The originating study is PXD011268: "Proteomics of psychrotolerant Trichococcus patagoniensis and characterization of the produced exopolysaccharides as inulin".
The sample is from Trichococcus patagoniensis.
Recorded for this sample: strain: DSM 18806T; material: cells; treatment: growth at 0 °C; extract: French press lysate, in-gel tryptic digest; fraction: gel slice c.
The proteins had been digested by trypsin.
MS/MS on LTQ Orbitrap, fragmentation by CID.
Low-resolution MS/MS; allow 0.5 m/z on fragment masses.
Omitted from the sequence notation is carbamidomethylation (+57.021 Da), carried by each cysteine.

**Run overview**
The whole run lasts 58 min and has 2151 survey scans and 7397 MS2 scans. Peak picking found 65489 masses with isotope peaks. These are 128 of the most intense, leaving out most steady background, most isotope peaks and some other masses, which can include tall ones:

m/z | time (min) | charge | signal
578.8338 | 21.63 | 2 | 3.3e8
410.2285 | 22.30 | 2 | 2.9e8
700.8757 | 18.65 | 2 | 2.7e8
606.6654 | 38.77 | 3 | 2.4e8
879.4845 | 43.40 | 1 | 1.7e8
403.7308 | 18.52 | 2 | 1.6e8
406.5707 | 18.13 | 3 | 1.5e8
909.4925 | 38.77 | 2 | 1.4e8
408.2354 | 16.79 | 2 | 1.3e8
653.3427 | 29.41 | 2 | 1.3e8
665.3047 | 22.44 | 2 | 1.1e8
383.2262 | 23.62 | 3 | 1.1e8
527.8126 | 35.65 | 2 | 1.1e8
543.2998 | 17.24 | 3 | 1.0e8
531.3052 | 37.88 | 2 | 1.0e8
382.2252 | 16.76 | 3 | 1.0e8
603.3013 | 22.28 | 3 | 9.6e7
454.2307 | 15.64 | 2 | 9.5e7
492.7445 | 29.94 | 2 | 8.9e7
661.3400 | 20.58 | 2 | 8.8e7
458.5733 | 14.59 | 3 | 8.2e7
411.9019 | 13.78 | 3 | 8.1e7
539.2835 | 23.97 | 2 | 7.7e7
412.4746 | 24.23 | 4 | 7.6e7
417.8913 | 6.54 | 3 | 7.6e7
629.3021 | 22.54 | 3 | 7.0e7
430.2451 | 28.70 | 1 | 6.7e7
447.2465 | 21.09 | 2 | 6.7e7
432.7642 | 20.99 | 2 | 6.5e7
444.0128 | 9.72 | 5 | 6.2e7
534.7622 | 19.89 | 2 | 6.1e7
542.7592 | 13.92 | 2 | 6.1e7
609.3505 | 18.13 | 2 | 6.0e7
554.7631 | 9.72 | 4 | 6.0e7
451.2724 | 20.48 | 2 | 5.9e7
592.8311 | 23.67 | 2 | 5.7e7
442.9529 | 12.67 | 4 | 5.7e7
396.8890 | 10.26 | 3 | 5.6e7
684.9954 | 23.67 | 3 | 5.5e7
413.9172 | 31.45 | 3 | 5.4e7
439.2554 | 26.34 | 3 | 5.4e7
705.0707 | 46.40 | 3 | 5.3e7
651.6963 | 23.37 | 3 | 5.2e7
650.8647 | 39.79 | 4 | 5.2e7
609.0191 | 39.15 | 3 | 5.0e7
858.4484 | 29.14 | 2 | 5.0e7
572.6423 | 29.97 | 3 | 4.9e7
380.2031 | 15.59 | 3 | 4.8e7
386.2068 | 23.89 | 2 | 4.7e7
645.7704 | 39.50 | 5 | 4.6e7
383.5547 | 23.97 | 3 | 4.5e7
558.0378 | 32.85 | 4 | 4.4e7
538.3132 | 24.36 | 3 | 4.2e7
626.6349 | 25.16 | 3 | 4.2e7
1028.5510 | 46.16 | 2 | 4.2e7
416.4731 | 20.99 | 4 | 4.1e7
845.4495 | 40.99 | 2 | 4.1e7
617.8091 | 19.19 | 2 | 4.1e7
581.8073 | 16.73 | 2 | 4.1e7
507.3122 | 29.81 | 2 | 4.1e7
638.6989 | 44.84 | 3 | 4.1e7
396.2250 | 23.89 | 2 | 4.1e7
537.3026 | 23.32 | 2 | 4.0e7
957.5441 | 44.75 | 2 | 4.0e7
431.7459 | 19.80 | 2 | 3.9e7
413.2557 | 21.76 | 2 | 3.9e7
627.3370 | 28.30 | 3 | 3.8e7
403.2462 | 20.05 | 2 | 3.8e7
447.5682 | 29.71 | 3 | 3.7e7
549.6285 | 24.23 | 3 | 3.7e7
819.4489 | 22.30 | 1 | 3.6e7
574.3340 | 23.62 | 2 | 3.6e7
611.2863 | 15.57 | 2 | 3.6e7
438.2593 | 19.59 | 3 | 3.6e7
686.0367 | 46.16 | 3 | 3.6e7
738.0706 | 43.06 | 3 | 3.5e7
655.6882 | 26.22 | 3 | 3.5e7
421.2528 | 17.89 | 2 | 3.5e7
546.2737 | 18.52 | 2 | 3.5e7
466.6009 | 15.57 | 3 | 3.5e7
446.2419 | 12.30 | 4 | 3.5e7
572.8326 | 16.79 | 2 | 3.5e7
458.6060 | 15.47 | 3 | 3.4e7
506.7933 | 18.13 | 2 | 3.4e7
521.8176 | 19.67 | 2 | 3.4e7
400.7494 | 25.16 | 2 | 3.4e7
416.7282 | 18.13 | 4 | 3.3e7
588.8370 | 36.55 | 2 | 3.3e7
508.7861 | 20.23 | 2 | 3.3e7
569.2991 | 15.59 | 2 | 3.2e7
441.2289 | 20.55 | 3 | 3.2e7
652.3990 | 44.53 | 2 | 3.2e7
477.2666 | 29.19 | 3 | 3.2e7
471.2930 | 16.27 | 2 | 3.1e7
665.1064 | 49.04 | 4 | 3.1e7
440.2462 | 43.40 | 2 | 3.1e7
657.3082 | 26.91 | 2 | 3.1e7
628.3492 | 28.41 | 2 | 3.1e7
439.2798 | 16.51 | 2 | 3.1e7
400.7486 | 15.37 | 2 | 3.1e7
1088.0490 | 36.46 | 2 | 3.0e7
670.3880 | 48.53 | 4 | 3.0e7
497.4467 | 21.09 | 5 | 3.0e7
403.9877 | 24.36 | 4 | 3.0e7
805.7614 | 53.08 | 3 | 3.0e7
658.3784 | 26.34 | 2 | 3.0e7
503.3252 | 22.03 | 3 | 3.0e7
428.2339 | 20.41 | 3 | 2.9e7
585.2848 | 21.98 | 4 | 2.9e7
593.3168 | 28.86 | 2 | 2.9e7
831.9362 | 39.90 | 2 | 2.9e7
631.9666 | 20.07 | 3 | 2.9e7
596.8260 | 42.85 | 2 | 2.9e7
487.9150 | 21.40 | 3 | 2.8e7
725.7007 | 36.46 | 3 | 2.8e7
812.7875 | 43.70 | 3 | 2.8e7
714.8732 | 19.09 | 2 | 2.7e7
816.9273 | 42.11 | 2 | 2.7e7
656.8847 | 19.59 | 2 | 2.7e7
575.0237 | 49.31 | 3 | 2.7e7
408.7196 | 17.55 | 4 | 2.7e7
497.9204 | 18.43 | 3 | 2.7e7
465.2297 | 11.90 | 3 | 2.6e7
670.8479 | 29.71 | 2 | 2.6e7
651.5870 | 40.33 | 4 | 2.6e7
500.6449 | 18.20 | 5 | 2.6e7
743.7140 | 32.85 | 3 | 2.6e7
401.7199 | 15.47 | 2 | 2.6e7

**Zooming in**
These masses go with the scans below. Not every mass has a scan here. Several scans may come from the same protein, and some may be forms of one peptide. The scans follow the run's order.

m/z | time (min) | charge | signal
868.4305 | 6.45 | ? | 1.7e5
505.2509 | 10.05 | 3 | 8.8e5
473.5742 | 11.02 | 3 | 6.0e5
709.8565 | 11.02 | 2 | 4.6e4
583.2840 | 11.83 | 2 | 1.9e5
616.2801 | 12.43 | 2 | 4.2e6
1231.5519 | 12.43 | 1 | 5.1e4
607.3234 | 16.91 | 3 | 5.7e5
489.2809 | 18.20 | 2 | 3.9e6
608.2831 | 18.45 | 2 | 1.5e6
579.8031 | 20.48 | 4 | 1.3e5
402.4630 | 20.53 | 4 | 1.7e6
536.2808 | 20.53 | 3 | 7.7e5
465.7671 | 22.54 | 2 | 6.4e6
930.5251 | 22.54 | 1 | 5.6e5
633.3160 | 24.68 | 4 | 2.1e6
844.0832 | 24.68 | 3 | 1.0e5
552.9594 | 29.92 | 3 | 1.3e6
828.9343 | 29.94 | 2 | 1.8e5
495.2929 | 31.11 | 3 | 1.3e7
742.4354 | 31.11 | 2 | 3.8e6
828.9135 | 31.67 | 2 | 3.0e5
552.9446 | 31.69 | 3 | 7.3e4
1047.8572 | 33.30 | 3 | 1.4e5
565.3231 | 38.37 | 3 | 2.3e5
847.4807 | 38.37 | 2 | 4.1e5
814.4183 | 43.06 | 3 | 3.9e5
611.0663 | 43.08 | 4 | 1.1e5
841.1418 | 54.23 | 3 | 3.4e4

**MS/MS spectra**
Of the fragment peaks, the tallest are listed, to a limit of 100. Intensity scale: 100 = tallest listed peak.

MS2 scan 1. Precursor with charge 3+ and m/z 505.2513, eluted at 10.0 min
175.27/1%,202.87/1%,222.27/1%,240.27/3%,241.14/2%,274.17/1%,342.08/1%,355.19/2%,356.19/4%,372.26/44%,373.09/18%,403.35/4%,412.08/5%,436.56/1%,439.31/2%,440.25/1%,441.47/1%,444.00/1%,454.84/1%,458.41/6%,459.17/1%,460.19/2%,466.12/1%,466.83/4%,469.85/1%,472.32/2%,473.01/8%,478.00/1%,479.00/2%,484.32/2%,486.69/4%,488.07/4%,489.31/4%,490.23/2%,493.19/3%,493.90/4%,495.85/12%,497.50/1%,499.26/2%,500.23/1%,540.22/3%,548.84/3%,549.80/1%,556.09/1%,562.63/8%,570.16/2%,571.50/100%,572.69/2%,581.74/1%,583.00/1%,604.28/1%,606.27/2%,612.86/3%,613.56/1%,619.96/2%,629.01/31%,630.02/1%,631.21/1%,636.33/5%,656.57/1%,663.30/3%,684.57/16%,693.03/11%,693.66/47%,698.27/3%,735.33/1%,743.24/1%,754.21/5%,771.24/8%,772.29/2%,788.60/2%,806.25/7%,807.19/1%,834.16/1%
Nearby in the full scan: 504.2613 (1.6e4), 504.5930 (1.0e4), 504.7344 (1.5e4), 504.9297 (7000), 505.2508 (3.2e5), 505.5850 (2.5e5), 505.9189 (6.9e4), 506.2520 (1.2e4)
Peaks accounted for: 372.26 y6++, 458.41 y8++, 571.50 y10++, 629.01 y11++, 693.66 y12++, 771.24 b7+, 684.57 y12-H2O++, 355.19 b3-H2O+, 356.19 b3-NH3+, 772.29 b7+ isotope
Matches:
1) KEDPEGDLGRQNR, 99%
Protein: LytR family transcriptional attenuator (C8U37_102142, A0A2T5IQE7)

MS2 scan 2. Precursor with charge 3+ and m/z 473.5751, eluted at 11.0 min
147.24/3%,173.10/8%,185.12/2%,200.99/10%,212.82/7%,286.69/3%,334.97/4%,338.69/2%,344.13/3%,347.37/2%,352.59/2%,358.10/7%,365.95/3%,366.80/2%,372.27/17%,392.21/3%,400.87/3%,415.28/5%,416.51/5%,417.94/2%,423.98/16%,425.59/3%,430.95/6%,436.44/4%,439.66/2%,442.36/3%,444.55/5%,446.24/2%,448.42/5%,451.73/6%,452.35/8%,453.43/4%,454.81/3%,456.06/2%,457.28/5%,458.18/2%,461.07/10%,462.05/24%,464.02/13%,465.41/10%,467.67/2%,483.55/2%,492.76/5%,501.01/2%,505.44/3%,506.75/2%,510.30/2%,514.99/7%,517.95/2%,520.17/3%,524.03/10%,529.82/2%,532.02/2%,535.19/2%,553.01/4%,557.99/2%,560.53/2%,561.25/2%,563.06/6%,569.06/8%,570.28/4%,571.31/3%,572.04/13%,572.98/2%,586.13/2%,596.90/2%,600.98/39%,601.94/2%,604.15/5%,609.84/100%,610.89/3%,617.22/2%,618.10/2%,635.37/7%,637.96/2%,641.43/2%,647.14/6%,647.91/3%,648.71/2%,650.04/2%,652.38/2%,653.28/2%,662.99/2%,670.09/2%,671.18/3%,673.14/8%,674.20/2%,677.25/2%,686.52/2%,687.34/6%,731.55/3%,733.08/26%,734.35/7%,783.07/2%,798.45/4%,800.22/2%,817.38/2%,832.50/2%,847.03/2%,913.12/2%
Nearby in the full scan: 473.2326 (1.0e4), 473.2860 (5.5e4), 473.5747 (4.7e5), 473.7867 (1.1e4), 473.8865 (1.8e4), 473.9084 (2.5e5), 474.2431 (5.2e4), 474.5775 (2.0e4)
Peaks accounted for: 372.27 y4+, 572.04 y6+, 687.34 y7+, 609.84 y11++, 200.99 b2+, 423.98 b7++, 524.03 b9++, 173.10 a2+, 600.98 b11++ or y11-H2O++, 572.98 y6+ isotope
Matches:
1) SLNRM[+15.9949]NDTVPGAK, 99%
Protein: Phosphate ABC transporter ATP-binding protein (PhoT family) (C8U37_106145, A0A2T5IMF4)

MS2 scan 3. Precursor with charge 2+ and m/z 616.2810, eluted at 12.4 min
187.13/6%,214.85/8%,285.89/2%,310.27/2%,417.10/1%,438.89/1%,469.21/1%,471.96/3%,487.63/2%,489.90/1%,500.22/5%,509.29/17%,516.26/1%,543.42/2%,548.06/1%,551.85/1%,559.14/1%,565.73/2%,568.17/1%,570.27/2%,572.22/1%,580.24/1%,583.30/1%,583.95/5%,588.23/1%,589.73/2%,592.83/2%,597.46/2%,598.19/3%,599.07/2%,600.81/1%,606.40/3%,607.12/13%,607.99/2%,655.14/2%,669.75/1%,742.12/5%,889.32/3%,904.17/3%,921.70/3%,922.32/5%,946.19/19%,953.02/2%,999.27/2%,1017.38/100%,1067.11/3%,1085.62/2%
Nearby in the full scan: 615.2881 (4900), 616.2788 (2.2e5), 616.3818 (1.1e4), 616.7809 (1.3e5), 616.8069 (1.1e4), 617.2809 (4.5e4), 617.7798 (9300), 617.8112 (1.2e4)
Peaks accounted for: 310.27 y2+, 655.14 y5+, 742.12 y6+, 889.32 y7+, 946.19 y8+, 1017.38 y9+, 509.29 y9++, 565.73 y10++, 214.85 b2+, 922.32 b9+, 1085.62 b10+, 999.27 y9-H2O+, 500.22 y9-H2O++, 904.17 b9-H2O+, 187.13 a2+, 607.12 prec-H2O++
Matches:
1) TIAGM[+15.9949]SSEEYK, 99%
Protein: GDP-mannose 4,6-dehydratase (gmd, A0A2T5IQ36)

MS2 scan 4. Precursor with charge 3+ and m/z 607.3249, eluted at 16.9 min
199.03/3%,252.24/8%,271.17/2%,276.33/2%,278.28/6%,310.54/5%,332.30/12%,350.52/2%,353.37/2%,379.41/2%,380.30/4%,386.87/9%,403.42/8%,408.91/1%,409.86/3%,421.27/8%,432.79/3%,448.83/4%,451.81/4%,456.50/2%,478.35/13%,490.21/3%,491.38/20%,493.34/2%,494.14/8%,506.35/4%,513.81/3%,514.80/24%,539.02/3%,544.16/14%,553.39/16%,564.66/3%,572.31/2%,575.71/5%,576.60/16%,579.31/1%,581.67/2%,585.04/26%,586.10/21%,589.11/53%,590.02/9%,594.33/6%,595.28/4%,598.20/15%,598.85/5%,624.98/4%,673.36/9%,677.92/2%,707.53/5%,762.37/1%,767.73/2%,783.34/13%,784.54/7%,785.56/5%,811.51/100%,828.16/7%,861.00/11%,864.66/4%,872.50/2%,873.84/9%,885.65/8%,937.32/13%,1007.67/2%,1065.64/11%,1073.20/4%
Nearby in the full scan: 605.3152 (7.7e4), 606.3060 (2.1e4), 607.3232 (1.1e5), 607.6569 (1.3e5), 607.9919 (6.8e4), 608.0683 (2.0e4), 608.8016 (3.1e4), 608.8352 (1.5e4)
Peaks accounted for: nothing assigned
Matches: no peptide assigned

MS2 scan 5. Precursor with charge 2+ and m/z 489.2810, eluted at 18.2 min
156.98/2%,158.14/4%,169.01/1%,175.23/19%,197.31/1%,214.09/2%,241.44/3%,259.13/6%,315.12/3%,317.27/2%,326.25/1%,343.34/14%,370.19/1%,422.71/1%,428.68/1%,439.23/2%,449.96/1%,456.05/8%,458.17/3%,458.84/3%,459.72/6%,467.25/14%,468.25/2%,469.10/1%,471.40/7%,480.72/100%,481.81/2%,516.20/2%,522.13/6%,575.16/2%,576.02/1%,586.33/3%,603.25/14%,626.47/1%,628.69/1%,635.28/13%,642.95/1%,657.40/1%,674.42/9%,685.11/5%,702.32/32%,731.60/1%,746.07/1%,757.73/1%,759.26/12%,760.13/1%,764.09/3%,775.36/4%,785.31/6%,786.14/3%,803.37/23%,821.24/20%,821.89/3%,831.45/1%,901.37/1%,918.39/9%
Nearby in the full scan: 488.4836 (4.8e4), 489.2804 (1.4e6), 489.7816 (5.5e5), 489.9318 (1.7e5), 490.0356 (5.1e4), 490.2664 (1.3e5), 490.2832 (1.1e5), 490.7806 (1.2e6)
Peaks accounted for: 175.23 y1+, 522.13 y4+, 635.28 y5+, 821.24 y7+, 214.09 b2+, 456.05 b4+, 603.25 b5+, 702.32 b6+, 803.37 b7+, 158.14 y1-NH3+, 259.13 y2-NH3+, 586.33 b5-NH3+, 785.31 b7-H2O+, 315.12 a3+, 575.16 a5+, 775.36 a7+, 786.14 b7-H2O+ isotope
Matches:
1) RGEIFVTR, 99%
Protein: GDP-mannose 4,6-dehydratase (gmd, A0A2T5IQ36)

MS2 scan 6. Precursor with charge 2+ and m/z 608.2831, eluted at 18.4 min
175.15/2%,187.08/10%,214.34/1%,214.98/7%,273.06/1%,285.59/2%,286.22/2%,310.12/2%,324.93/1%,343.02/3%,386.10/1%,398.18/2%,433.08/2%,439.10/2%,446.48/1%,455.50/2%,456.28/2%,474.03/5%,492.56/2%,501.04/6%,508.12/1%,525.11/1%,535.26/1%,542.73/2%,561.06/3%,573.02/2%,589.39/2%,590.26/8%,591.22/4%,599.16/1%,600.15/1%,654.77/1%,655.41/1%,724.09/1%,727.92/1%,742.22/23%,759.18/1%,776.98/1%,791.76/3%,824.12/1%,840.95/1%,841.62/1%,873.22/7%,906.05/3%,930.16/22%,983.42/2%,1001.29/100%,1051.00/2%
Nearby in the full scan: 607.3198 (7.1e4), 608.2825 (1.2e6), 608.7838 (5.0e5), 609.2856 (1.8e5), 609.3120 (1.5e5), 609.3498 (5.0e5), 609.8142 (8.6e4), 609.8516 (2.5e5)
Relative to scan 3, the neutral mass is about 16.00 Da lighter. The peaks in common include scan 3's b2+, y2+ and y6+. Moved by the same mass, divided by the ion's charge: scan 3's b9+ to 906.05, y7+ to 873.22, y8+ to 930.16, y9+ to 1001.29, y9++ to 501.04.
Peaks accounted for: 310.12 y2+, 742.22 y6+, 873.22 y7+, 930.16 y8+, 1001.29 y9+, 501.04 y9++, 214.98 b2+, 343.02 b4+, 474.03 b5+, 561.06 b6+, 906.05 b9+, 983.42 y9-H2O+, 187.08 a2+
Matches:
1) TIAGMSSEEYK, 99%
Protein: GDP-mannose 4,6-dehydratase (gmd, A0A2T5IQ36)

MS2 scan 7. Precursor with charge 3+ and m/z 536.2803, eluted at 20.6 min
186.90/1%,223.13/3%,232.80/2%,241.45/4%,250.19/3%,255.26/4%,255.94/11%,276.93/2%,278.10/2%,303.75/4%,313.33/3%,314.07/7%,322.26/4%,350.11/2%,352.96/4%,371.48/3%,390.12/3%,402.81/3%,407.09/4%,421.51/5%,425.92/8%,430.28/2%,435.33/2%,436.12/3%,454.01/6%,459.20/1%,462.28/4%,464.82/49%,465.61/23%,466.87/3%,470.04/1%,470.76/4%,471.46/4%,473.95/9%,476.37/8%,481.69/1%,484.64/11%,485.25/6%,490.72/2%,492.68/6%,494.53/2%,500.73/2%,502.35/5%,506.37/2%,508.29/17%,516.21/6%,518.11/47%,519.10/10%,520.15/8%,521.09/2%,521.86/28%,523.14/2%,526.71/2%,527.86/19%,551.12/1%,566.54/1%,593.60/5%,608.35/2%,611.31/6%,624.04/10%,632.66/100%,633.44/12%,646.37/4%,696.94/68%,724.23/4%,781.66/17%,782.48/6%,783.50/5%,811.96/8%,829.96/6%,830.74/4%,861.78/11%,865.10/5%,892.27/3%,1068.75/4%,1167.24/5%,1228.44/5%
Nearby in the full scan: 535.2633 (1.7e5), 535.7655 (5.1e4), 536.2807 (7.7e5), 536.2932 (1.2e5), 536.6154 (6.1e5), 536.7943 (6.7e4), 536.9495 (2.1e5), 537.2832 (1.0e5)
Peaks accounted for: 611.31 y4+, 724.23 y5+, 781.66 y6+, 632.66 y10++, 696.94 y11++, 464.82 y11+++, 624.04 y10-H2O++, 782.48 y6+ isotope
Matches:
1) TLKPEKEGLFCER, 95%
Protein: DNA-directed RNA polymerase subunit beta' (rpoC, A0A2T5IJC0)

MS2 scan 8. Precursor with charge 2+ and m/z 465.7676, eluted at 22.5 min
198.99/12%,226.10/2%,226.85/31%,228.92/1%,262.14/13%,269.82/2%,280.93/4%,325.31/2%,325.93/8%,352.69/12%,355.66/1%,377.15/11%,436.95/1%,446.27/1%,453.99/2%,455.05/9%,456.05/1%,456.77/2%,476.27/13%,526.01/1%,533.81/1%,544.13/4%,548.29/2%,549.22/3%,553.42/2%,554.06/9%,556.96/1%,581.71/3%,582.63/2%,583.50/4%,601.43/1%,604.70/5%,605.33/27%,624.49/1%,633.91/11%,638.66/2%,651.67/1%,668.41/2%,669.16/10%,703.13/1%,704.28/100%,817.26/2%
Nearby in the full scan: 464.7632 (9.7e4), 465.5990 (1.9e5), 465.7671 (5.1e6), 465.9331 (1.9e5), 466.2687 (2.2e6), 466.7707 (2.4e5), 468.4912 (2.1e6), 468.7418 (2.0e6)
Peaks accounted for: 262.14 y2+, 377.15 y3+, 476.27 y4+, 605.33 y5+, 704.28 y6+, 352.69 y6++, 817.26 y7+, 226.85 b2+, 325.93 b3+, 455.05 b4+, 554.06 b5+, 669.16 b6+, 198.99 a2+, 456.05 b4+ isotope
Matches:
1) LLVEVDSR, 99%
Protein: GDP-mannose 4,6-dehydratase (gmd, A0A2T5IQ36)

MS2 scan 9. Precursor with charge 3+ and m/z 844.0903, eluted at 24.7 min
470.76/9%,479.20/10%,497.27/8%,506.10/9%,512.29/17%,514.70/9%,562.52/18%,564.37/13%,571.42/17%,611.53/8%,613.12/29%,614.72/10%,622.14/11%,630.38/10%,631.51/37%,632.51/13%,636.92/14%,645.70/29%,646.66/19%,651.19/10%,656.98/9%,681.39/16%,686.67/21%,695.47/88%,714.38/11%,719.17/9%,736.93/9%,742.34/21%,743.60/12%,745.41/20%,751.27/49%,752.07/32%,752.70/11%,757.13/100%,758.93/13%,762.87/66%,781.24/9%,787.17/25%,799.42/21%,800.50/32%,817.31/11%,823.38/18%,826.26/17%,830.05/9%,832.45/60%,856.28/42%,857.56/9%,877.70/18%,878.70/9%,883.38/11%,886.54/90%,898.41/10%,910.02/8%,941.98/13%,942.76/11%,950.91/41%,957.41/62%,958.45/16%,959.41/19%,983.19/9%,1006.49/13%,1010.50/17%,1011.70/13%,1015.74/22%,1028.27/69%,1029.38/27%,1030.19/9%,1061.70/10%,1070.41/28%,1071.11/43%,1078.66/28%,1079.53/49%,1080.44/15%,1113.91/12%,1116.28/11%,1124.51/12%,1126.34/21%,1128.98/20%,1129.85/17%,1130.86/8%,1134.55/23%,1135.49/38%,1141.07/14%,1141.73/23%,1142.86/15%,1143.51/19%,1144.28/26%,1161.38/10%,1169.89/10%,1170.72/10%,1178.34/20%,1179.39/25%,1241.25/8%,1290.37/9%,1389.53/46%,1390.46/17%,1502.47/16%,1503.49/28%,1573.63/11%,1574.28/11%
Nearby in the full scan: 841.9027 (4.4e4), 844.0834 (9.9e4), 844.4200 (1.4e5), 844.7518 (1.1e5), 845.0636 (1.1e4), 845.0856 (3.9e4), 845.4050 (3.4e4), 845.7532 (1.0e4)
Peaks accounted for: 512.29 y4+, 742.34 y6+, 957.41 y8+, 1028.27 y9+, 514.70 y9++, 571.42 y10++, 886.54 y15++, 950.91 y16++, 1079.53 y18++, 1143.51 y19++, 762.87 y19+++, 800.50 y20+++, 564.37 b9++, 645.70 b10++, 1389.53 b11+, 695.47 b11++, 1573.63 b13+, 959.41 b16++, 1078.66 b18++, 1128.98 b19++, 613.12 b5-NH3+ or y5+, 856.28 y7+ or b7+, 958.45 y8+ isotope, 1029.38 y9+ isotope, 1390.46 b11+ isotope
Matches:
1) MLQQEEPRDYVLATNETHTVR, 99%
Protein: GDP-mannose 4,6-dehydratase (gmd, A0A2T5IQ36)

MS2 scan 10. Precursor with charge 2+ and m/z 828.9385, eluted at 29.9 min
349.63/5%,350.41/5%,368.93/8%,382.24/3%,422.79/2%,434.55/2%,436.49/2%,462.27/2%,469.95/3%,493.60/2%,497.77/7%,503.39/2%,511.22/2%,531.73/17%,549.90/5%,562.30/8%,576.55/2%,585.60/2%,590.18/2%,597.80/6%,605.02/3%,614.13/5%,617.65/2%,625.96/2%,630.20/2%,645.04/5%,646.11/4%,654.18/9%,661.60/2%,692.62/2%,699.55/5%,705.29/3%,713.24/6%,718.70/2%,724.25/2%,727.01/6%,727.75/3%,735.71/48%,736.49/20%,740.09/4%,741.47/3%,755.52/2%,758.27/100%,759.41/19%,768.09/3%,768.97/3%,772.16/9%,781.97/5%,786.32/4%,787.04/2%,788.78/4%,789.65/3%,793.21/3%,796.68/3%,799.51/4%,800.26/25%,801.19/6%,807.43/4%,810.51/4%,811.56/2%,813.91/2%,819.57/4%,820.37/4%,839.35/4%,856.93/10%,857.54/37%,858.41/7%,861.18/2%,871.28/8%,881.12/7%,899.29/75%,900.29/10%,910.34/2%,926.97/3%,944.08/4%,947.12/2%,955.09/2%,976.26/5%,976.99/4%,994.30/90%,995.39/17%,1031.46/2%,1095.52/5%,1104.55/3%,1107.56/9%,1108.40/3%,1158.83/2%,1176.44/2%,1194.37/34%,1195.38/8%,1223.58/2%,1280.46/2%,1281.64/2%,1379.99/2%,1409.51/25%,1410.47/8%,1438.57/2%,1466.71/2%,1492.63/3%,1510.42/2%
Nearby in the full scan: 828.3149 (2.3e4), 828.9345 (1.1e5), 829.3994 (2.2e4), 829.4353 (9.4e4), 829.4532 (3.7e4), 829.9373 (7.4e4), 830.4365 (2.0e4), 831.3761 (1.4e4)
Peaks accounted for: 562.30 y5+, 758.27 y7+, 857.54 y8+, 994.30 y9+, 1107.56 y10+, 1194.37 y11+, 654.18 y12++, 735.71 y13++, 800.26 b7+, 899.29 b8+, 1095.52 b10+, 1409.51 b13+, 839.35 y8-H2O+, 1492.63 b14-H2O+, 772.16 a7+, 871.28 a8+, 759.41 y7+ isotope, 801.19 b7+ isotope, 858.41 y8+ isotope, 900.29 b8+ isotope, 995.39 y9+ isotope, 1108.40 y10+ isotope, 1195.38 y11+ isotope, 1410.47 b13+ isotope
Matches:
1) ADYISIHVPVNAETK, 99%
Protein: D-3-phosphoglycerate dehydrogenase (C8U37_105167, A0A2T5IN82)

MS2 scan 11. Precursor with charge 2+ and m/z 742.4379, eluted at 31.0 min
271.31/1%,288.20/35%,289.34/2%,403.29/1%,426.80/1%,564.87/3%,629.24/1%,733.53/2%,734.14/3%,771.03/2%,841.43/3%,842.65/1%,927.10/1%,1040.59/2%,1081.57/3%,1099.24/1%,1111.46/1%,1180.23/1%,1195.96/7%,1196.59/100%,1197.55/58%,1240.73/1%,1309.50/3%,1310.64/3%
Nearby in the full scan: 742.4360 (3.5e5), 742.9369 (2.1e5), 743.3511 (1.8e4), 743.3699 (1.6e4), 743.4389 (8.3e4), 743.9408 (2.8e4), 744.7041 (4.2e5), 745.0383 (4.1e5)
Peaks accounted for: 288.20 y2+, 564.87 y10++, 1081.57 b10+, 1196.59 b11+, 1309.50 b12+, 733.53 prec-H2O++, 1197.55 b11+ isotope, 1310.64 b12+ isotope
Matches:
1) ILEAIRQSGLDIR, 99%
Protein: GDP-mannose 4,6-dehydratase (gmd, A0A2T5IQ36)

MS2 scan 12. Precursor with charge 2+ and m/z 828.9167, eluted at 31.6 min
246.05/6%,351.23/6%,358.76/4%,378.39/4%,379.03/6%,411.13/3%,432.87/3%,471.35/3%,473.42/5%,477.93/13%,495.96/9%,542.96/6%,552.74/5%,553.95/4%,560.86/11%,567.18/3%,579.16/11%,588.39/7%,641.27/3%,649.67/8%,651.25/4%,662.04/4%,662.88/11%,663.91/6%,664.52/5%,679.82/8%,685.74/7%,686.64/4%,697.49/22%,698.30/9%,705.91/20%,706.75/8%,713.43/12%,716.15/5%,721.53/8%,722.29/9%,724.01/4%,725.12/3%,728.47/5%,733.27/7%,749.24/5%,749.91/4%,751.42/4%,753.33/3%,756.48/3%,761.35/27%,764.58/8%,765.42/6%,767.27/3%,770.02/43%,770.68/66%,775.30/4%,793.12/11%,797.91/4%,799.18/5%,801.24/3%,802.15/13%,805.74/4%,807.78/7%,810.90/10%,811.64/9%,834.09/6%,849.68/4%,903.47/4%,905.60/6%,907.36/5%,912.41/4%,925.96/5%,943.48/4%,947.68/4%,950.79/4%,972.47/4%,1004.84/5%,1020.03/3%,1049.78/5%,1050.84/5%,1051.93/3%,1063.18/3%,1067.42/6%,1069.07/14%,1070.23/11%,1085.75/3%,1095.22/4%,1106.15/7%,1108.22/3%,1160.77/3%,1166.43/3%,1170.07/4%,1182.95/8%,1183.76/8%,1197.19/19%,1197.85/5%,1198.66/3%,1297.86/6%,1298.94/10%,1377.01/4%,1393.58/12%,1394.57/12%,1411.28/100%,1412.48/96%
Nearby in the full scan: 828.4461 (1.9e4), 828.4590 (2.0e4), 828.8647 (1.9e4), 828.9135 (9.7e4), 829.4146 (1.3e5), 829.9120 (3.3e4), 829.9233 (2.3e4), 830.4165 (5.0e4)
Peaks accounted for: 560.86 b6+, 1069.07 b10+, 1197.19 b11+, 649.67 b12++, 1411.28 b13+, 770.68 b14++, 495.96 y8-H2O++, 542.96 b6-H2O+, 1070.23 b10+ isotope
Matches:
1) TIAGMSSEEYKTIQV, 95%
Protein: GDP-mannose 4,6-dehydratase (gmd, A0A2T5IQ36)

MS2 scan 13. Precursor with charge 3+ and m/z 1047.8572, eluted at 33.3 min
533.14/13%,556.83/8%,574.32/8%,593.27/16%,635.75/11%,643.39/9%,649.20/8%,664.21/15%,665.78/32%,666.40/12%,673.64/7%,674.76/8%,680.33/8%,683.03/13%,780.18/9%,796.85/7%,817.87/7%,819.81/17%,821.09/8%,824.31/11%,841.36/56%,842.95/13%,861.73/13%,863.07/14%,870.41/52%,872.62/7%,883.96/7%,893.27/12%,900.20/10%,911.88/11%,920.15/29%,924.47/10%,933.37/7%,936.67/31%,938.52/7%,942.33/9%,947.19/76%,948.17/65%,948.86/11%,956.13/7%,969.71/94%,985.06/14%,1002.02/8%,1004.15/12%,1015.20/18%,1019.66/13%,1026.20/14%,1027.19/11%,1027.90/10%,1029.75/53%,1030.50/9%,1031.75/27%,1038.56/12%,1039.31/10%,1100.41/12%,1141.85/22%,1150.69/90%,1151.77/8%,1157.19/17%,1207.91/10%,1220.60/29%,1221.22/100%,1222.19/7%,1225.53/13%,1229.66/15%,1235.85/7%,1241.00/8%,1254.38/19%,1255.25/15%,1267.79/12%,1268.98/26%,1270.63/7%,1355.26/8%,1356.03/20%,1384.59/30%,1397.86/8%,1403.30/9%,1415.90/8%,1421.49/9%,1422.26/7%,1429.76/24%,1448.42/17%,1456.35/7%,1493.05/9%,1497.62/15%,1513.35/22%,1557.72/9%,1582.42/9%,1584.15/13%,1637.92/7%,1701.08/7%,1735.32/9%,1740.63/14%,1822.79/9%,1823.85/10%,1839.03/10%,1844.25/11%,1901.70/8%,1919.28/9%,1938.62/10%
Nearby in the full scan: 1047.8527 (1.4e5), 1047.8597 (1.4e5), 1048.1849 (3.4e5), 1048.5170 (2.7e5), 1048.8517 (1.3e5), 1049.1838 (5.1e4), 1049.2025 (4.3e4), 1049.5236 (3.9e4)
Peaks accounted for: 841.36 y9+, 942.33 y10+, 1557.72 y16+, 780.18 b9+, 649.20 b13++, 1384.59 b14+, 1740.63 b18+, 969.71 b20++, 1100.41 b22++, 1150.69 b23++, 1356.03 b28++, 824.31 y9-NH3+, 924.47 y10-H2O+, 1038.56 y11-H2O+, 1221.22 y24-H2O++, 1270.63 y25-H2O++, 870.41 y18-H2O++ or b18++
Matches:
1) AGAGVNNVPVEECSEAGVVVFNTPGANANAVK, 90%
Protein: D-3-phosphoglycerate dehydrogenase (C8U37_105167, A0A2T5IN82)

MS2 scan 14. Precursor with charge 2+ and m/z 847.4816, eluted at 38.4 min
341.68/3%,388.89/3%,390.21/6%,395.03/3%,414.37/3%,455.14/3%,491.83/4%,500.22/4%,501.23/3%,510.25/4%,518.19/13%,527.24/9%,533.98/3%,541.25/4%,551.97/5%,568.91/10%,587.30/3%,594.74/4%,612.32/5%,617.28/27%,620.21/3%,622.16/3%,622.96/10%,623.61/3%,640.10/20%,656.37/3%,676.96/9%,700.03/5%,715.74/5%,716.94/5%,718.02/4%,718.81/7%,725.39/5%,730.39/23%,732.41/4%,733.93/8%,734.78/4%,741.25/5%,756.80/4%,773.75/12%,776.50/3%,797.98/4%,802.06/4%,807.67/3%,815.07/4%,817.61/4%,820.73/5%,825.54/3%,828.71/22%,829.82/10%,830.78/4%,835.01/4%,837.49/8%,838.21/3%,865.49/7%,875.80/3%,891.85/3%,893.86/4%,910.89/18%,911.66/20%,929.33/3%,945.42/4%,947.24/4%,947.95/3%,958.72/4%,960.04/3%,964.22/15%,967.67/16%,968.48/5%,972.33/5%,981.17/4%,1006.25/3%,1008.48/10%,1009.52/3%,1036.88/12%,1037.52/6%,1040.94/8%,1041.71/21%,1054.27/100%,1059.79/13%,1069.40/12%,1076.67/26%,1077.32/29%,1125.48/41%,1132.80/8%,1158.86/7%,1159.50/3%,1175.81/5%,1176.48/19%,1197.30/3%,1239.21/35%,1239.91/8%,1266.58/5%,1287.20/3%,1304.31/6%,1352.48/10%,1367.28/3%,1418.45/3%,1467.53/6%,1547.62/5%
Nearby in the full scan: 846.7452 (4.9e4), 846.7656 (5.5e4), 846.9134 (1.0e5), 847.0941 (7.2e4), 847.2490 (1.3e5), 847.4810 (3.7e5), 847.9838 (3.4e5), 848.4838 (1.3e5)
Peaks accounted for: 518.19 y4+, 617.28 y5+, 730.39 y6+, 1054.27 y9+, 1125.48 y10+, 1239.21 y11+, 1352.48 y12+, 676.96 y12++, 1467.53 y13+, 455.14 b4+, 568.91 b5+, 640.10 b6+, 964.22 b9+, 1077.32 b10+, 1176.48 b11+, 1418.45 b13+, 1547.62 b14+, 551.97 b5-NH3+, 622.16 b6-H2O+, 622.96 b6-NH3+, 947.24 b9-NH3+, 1159.50 b11-NH3+
Matches:
1) LLDLNAPNIIVQNEK, 99%
Protein: DNA-directed RNA polymerase subunit beta' (rpoC, A0A2T5IJC0)

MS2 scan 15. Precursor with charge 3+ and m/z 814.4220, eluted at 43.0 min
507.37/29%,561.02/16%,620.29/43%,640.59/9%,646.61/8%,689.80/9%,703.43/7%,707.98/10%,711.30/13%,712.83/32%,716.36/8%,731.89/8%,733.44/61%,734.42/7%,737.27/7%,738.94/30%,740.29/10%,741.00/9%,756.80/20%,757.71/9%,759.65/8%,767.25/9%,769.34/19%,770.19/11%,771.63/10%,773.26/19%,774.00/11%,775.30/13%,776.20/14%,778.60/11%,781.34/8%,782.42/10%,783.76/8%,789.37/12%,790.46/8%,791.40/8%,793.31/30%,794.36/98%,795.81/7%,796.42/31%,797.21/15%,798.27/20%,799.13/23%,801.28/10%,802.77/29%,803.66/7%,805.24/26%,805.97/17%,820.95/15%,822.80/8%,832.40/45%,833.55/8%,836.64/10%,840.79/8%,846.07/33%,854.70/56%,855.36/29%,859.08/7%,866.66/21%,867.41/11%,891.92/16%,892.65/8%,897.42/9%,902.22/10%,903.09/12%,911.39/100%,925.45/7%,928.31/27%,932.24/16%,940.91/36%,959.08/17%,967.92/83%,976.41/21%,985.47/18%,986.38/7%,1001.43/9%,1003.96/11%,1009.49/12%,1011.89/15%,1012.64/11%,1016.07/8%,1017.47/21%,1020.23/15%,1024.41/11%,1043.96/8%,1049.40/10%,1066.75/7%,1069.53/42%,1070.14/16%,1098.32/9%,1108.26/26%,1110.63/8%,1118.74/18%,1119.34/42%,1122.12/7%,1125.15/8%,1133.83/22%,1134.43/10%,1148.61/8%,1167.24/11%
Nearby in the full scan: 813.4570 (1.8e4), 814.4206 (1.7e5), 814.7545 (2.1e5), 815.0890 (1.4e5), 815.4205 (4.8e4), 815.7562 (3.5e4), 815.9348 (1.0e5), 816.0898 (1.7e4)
Peaks accounted for: 507.37 y4+, 620.29 y5+, 733.44 y6+, 832.40 y7+, 1017.47 y9+, 711.30 y12++, 775.30 y13++, 867.41 y15++, 940.91 y16++, 976.41 y17++, 1069.53 y19++, 1119.34 y20++, 712.83 b13++, 854.70 b16++, 911.39 b17++, 967.92 b18++, 796.42 b15-H2O++, 846.07 b16-H2O++, 1016.07 b19-H2O++, 734.42 y6+ isotope, 833.55 y7+ isotope
Matches:
1) GM[+15.9949]VDAAFLAQM[+15.9949]KENAVLLNFAR, 99%
Protein: D-3-phosphoglycerate dehydrogenase (C8U37_105167, A0A2T5IN82)

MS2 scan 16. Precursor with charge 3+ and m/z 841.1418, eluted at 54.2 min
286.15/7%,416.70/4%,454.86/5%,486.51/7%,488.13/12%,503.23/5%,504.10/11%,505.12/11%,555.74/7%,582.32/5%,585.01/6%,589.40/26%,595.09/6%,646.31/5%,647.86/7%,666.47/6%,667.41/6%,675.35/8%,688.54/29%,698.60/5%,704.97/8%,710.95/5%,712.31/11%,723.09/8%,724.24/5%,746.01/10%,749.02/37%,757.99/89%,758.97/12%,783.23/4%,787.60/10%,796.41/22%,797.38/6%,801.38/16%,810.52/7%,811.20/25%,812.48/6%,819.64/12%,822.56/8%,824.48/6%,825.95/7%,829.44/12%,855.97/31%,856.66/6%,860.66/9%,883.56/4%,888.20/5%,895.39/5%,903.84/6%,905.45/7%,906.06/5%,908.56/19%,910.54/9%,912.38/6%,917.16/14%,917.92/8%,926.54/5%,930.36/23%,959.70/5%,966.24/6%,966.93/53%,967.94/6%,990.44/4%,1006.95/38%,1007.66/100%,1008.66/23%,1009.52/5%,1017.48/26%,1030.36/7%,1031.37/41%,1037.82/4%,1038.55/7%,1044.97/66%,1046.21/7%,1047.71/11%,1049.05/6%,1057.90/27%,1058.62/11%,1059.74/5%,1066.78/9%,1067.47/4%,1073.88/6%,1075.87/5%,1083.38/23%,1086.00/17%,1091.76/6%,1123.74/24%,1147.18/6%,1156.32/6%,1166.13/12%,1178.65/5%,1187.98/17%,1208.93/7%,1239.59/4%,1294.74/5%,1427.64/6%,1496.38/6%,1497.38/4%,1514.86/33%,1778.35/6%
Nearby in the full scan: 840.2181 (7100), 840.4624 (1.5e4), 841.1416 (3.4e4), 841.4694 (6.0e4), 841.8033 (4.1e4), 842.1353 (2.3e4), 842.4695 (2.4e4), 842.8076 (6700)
Peaks accounted for: nothing assigned
Matches: unassigned

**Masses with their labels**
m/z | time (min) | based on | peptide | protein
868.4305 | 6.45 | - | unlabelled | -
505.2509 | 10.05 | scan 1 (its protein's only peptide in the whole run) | KEDPEGDLGRQNR | LytR family transcriptional attenuator (A0A2T5IQE7) (rests on one peptide)
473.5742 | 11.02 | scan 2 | SLNRM[+15.9949]NDTVPGAK | Phosphate ABC transporter ATP-binding protein (PhoT family) (A0A2T5IMF4)
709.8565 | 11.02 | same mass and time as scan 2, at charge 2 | SLNRM[+15.9949]NDTVPGAK | Phosphate ABC transporter ATP-binding protein (PhoT family) (A0A2T5IMF4)
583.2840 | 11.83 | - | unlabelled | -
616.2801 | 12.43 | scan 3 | TIAGM[+15.9949]SSEEYK | gmd
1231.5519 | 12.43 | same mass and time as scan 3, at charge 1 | TIAGM[+15.9949]SSEEYK | gmd
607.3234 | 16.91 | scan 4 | unlabelled | -
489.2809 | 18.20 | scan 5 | RGEIFVTR | gmd
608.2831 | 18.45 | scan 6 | TIAGMSSEEYK | gmd
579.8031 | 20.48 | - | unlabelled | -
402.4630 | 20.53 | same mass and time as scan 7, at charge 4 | TLKPEKEGLFCER | rpoC
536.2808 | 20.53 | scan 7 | TLKPEKEGLFCER | rpoC
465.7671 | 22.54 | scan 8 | LLVEVDSR | gmd
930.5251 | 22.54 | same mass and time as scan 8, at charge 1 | LLVEVDSR | gmd
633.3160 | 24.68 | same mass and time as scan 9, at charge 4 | MLQQEEPRDYVLATNETHTVR | gmd
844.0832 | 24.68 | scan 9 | MLQQEEPRDYVLATNETHTVR | gmd
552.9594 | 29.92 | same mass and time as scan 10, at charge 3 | ADYISIHVPVNAETK | D-3-phosphoglycerate dehydrogenase (A0A2T5IN82)
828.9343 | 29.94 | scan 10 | ADYISIHVPVNAETK | D-3-phosphoglycerate dehydrogenase (A0A2T5IN82)
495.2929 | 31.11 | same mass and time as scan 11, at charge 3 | ILEAIRQSGLDIR | gmd
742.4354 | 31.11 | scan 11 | ILEAIRQSGLDIR | gmd
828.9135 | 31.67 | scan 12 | TIAGMSSEEYKTIQV | gmd
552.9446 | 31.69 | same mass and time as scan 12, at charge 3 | TIAGMSSEEYKTIQV | gmd
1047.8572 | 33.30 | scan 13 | AGAGVNNVPVEECSEAGVVVFNTPGANANAVK | D-3-phosphoglycerate dehydrogenase (A0A2T5IN82)
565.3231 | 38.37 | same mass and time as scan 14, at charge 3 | LLDLNAPNIIVQNEK | rpoC
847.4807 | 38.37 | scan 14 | LLDLNAPNIIVQNEK | rpoC
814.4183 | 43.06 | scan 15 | GM[+15.9949]VDAAFLAQM[+15.9949]KENAVLLNFAR | D-3-phosphoglycerate dehydrogenase (A0A2T5IN82)
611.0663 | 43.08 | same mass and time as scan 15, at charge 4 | GM[+15.9949]VDAAFLAQM[+15.9949]KENAVLLNFAR | D-3-phosphoglycerate dehydrogenase (A0A2T5IN82)
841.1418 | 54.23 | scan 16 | unlabelled | -

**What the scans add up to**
- Scans 3, 5, 6, 8, 9, 11 and 12: 6 peptides of GDP-mannose 4,6-dehydratase (gmd, A0A2T5IQ36). These scans cover residues 112-124, 190-197, 238-258, 291-298 and 341-355 of its 355 residues.
- Scans 7 and 14: 2 peptides of DNA-directed RNA polymerase subunit beta' (rpoC, A0A2T5IJC0). These scans cover residues 38-50 and 271-285 of its 1214 residues.
- Scans 10, 13 and 15: 3 peptides of D-3-phosphoglycerate dehydrogenase (C8U37_105167, A0A2T5IN82). These scans cover residues 56-87 and 192-228 of its 389 residues.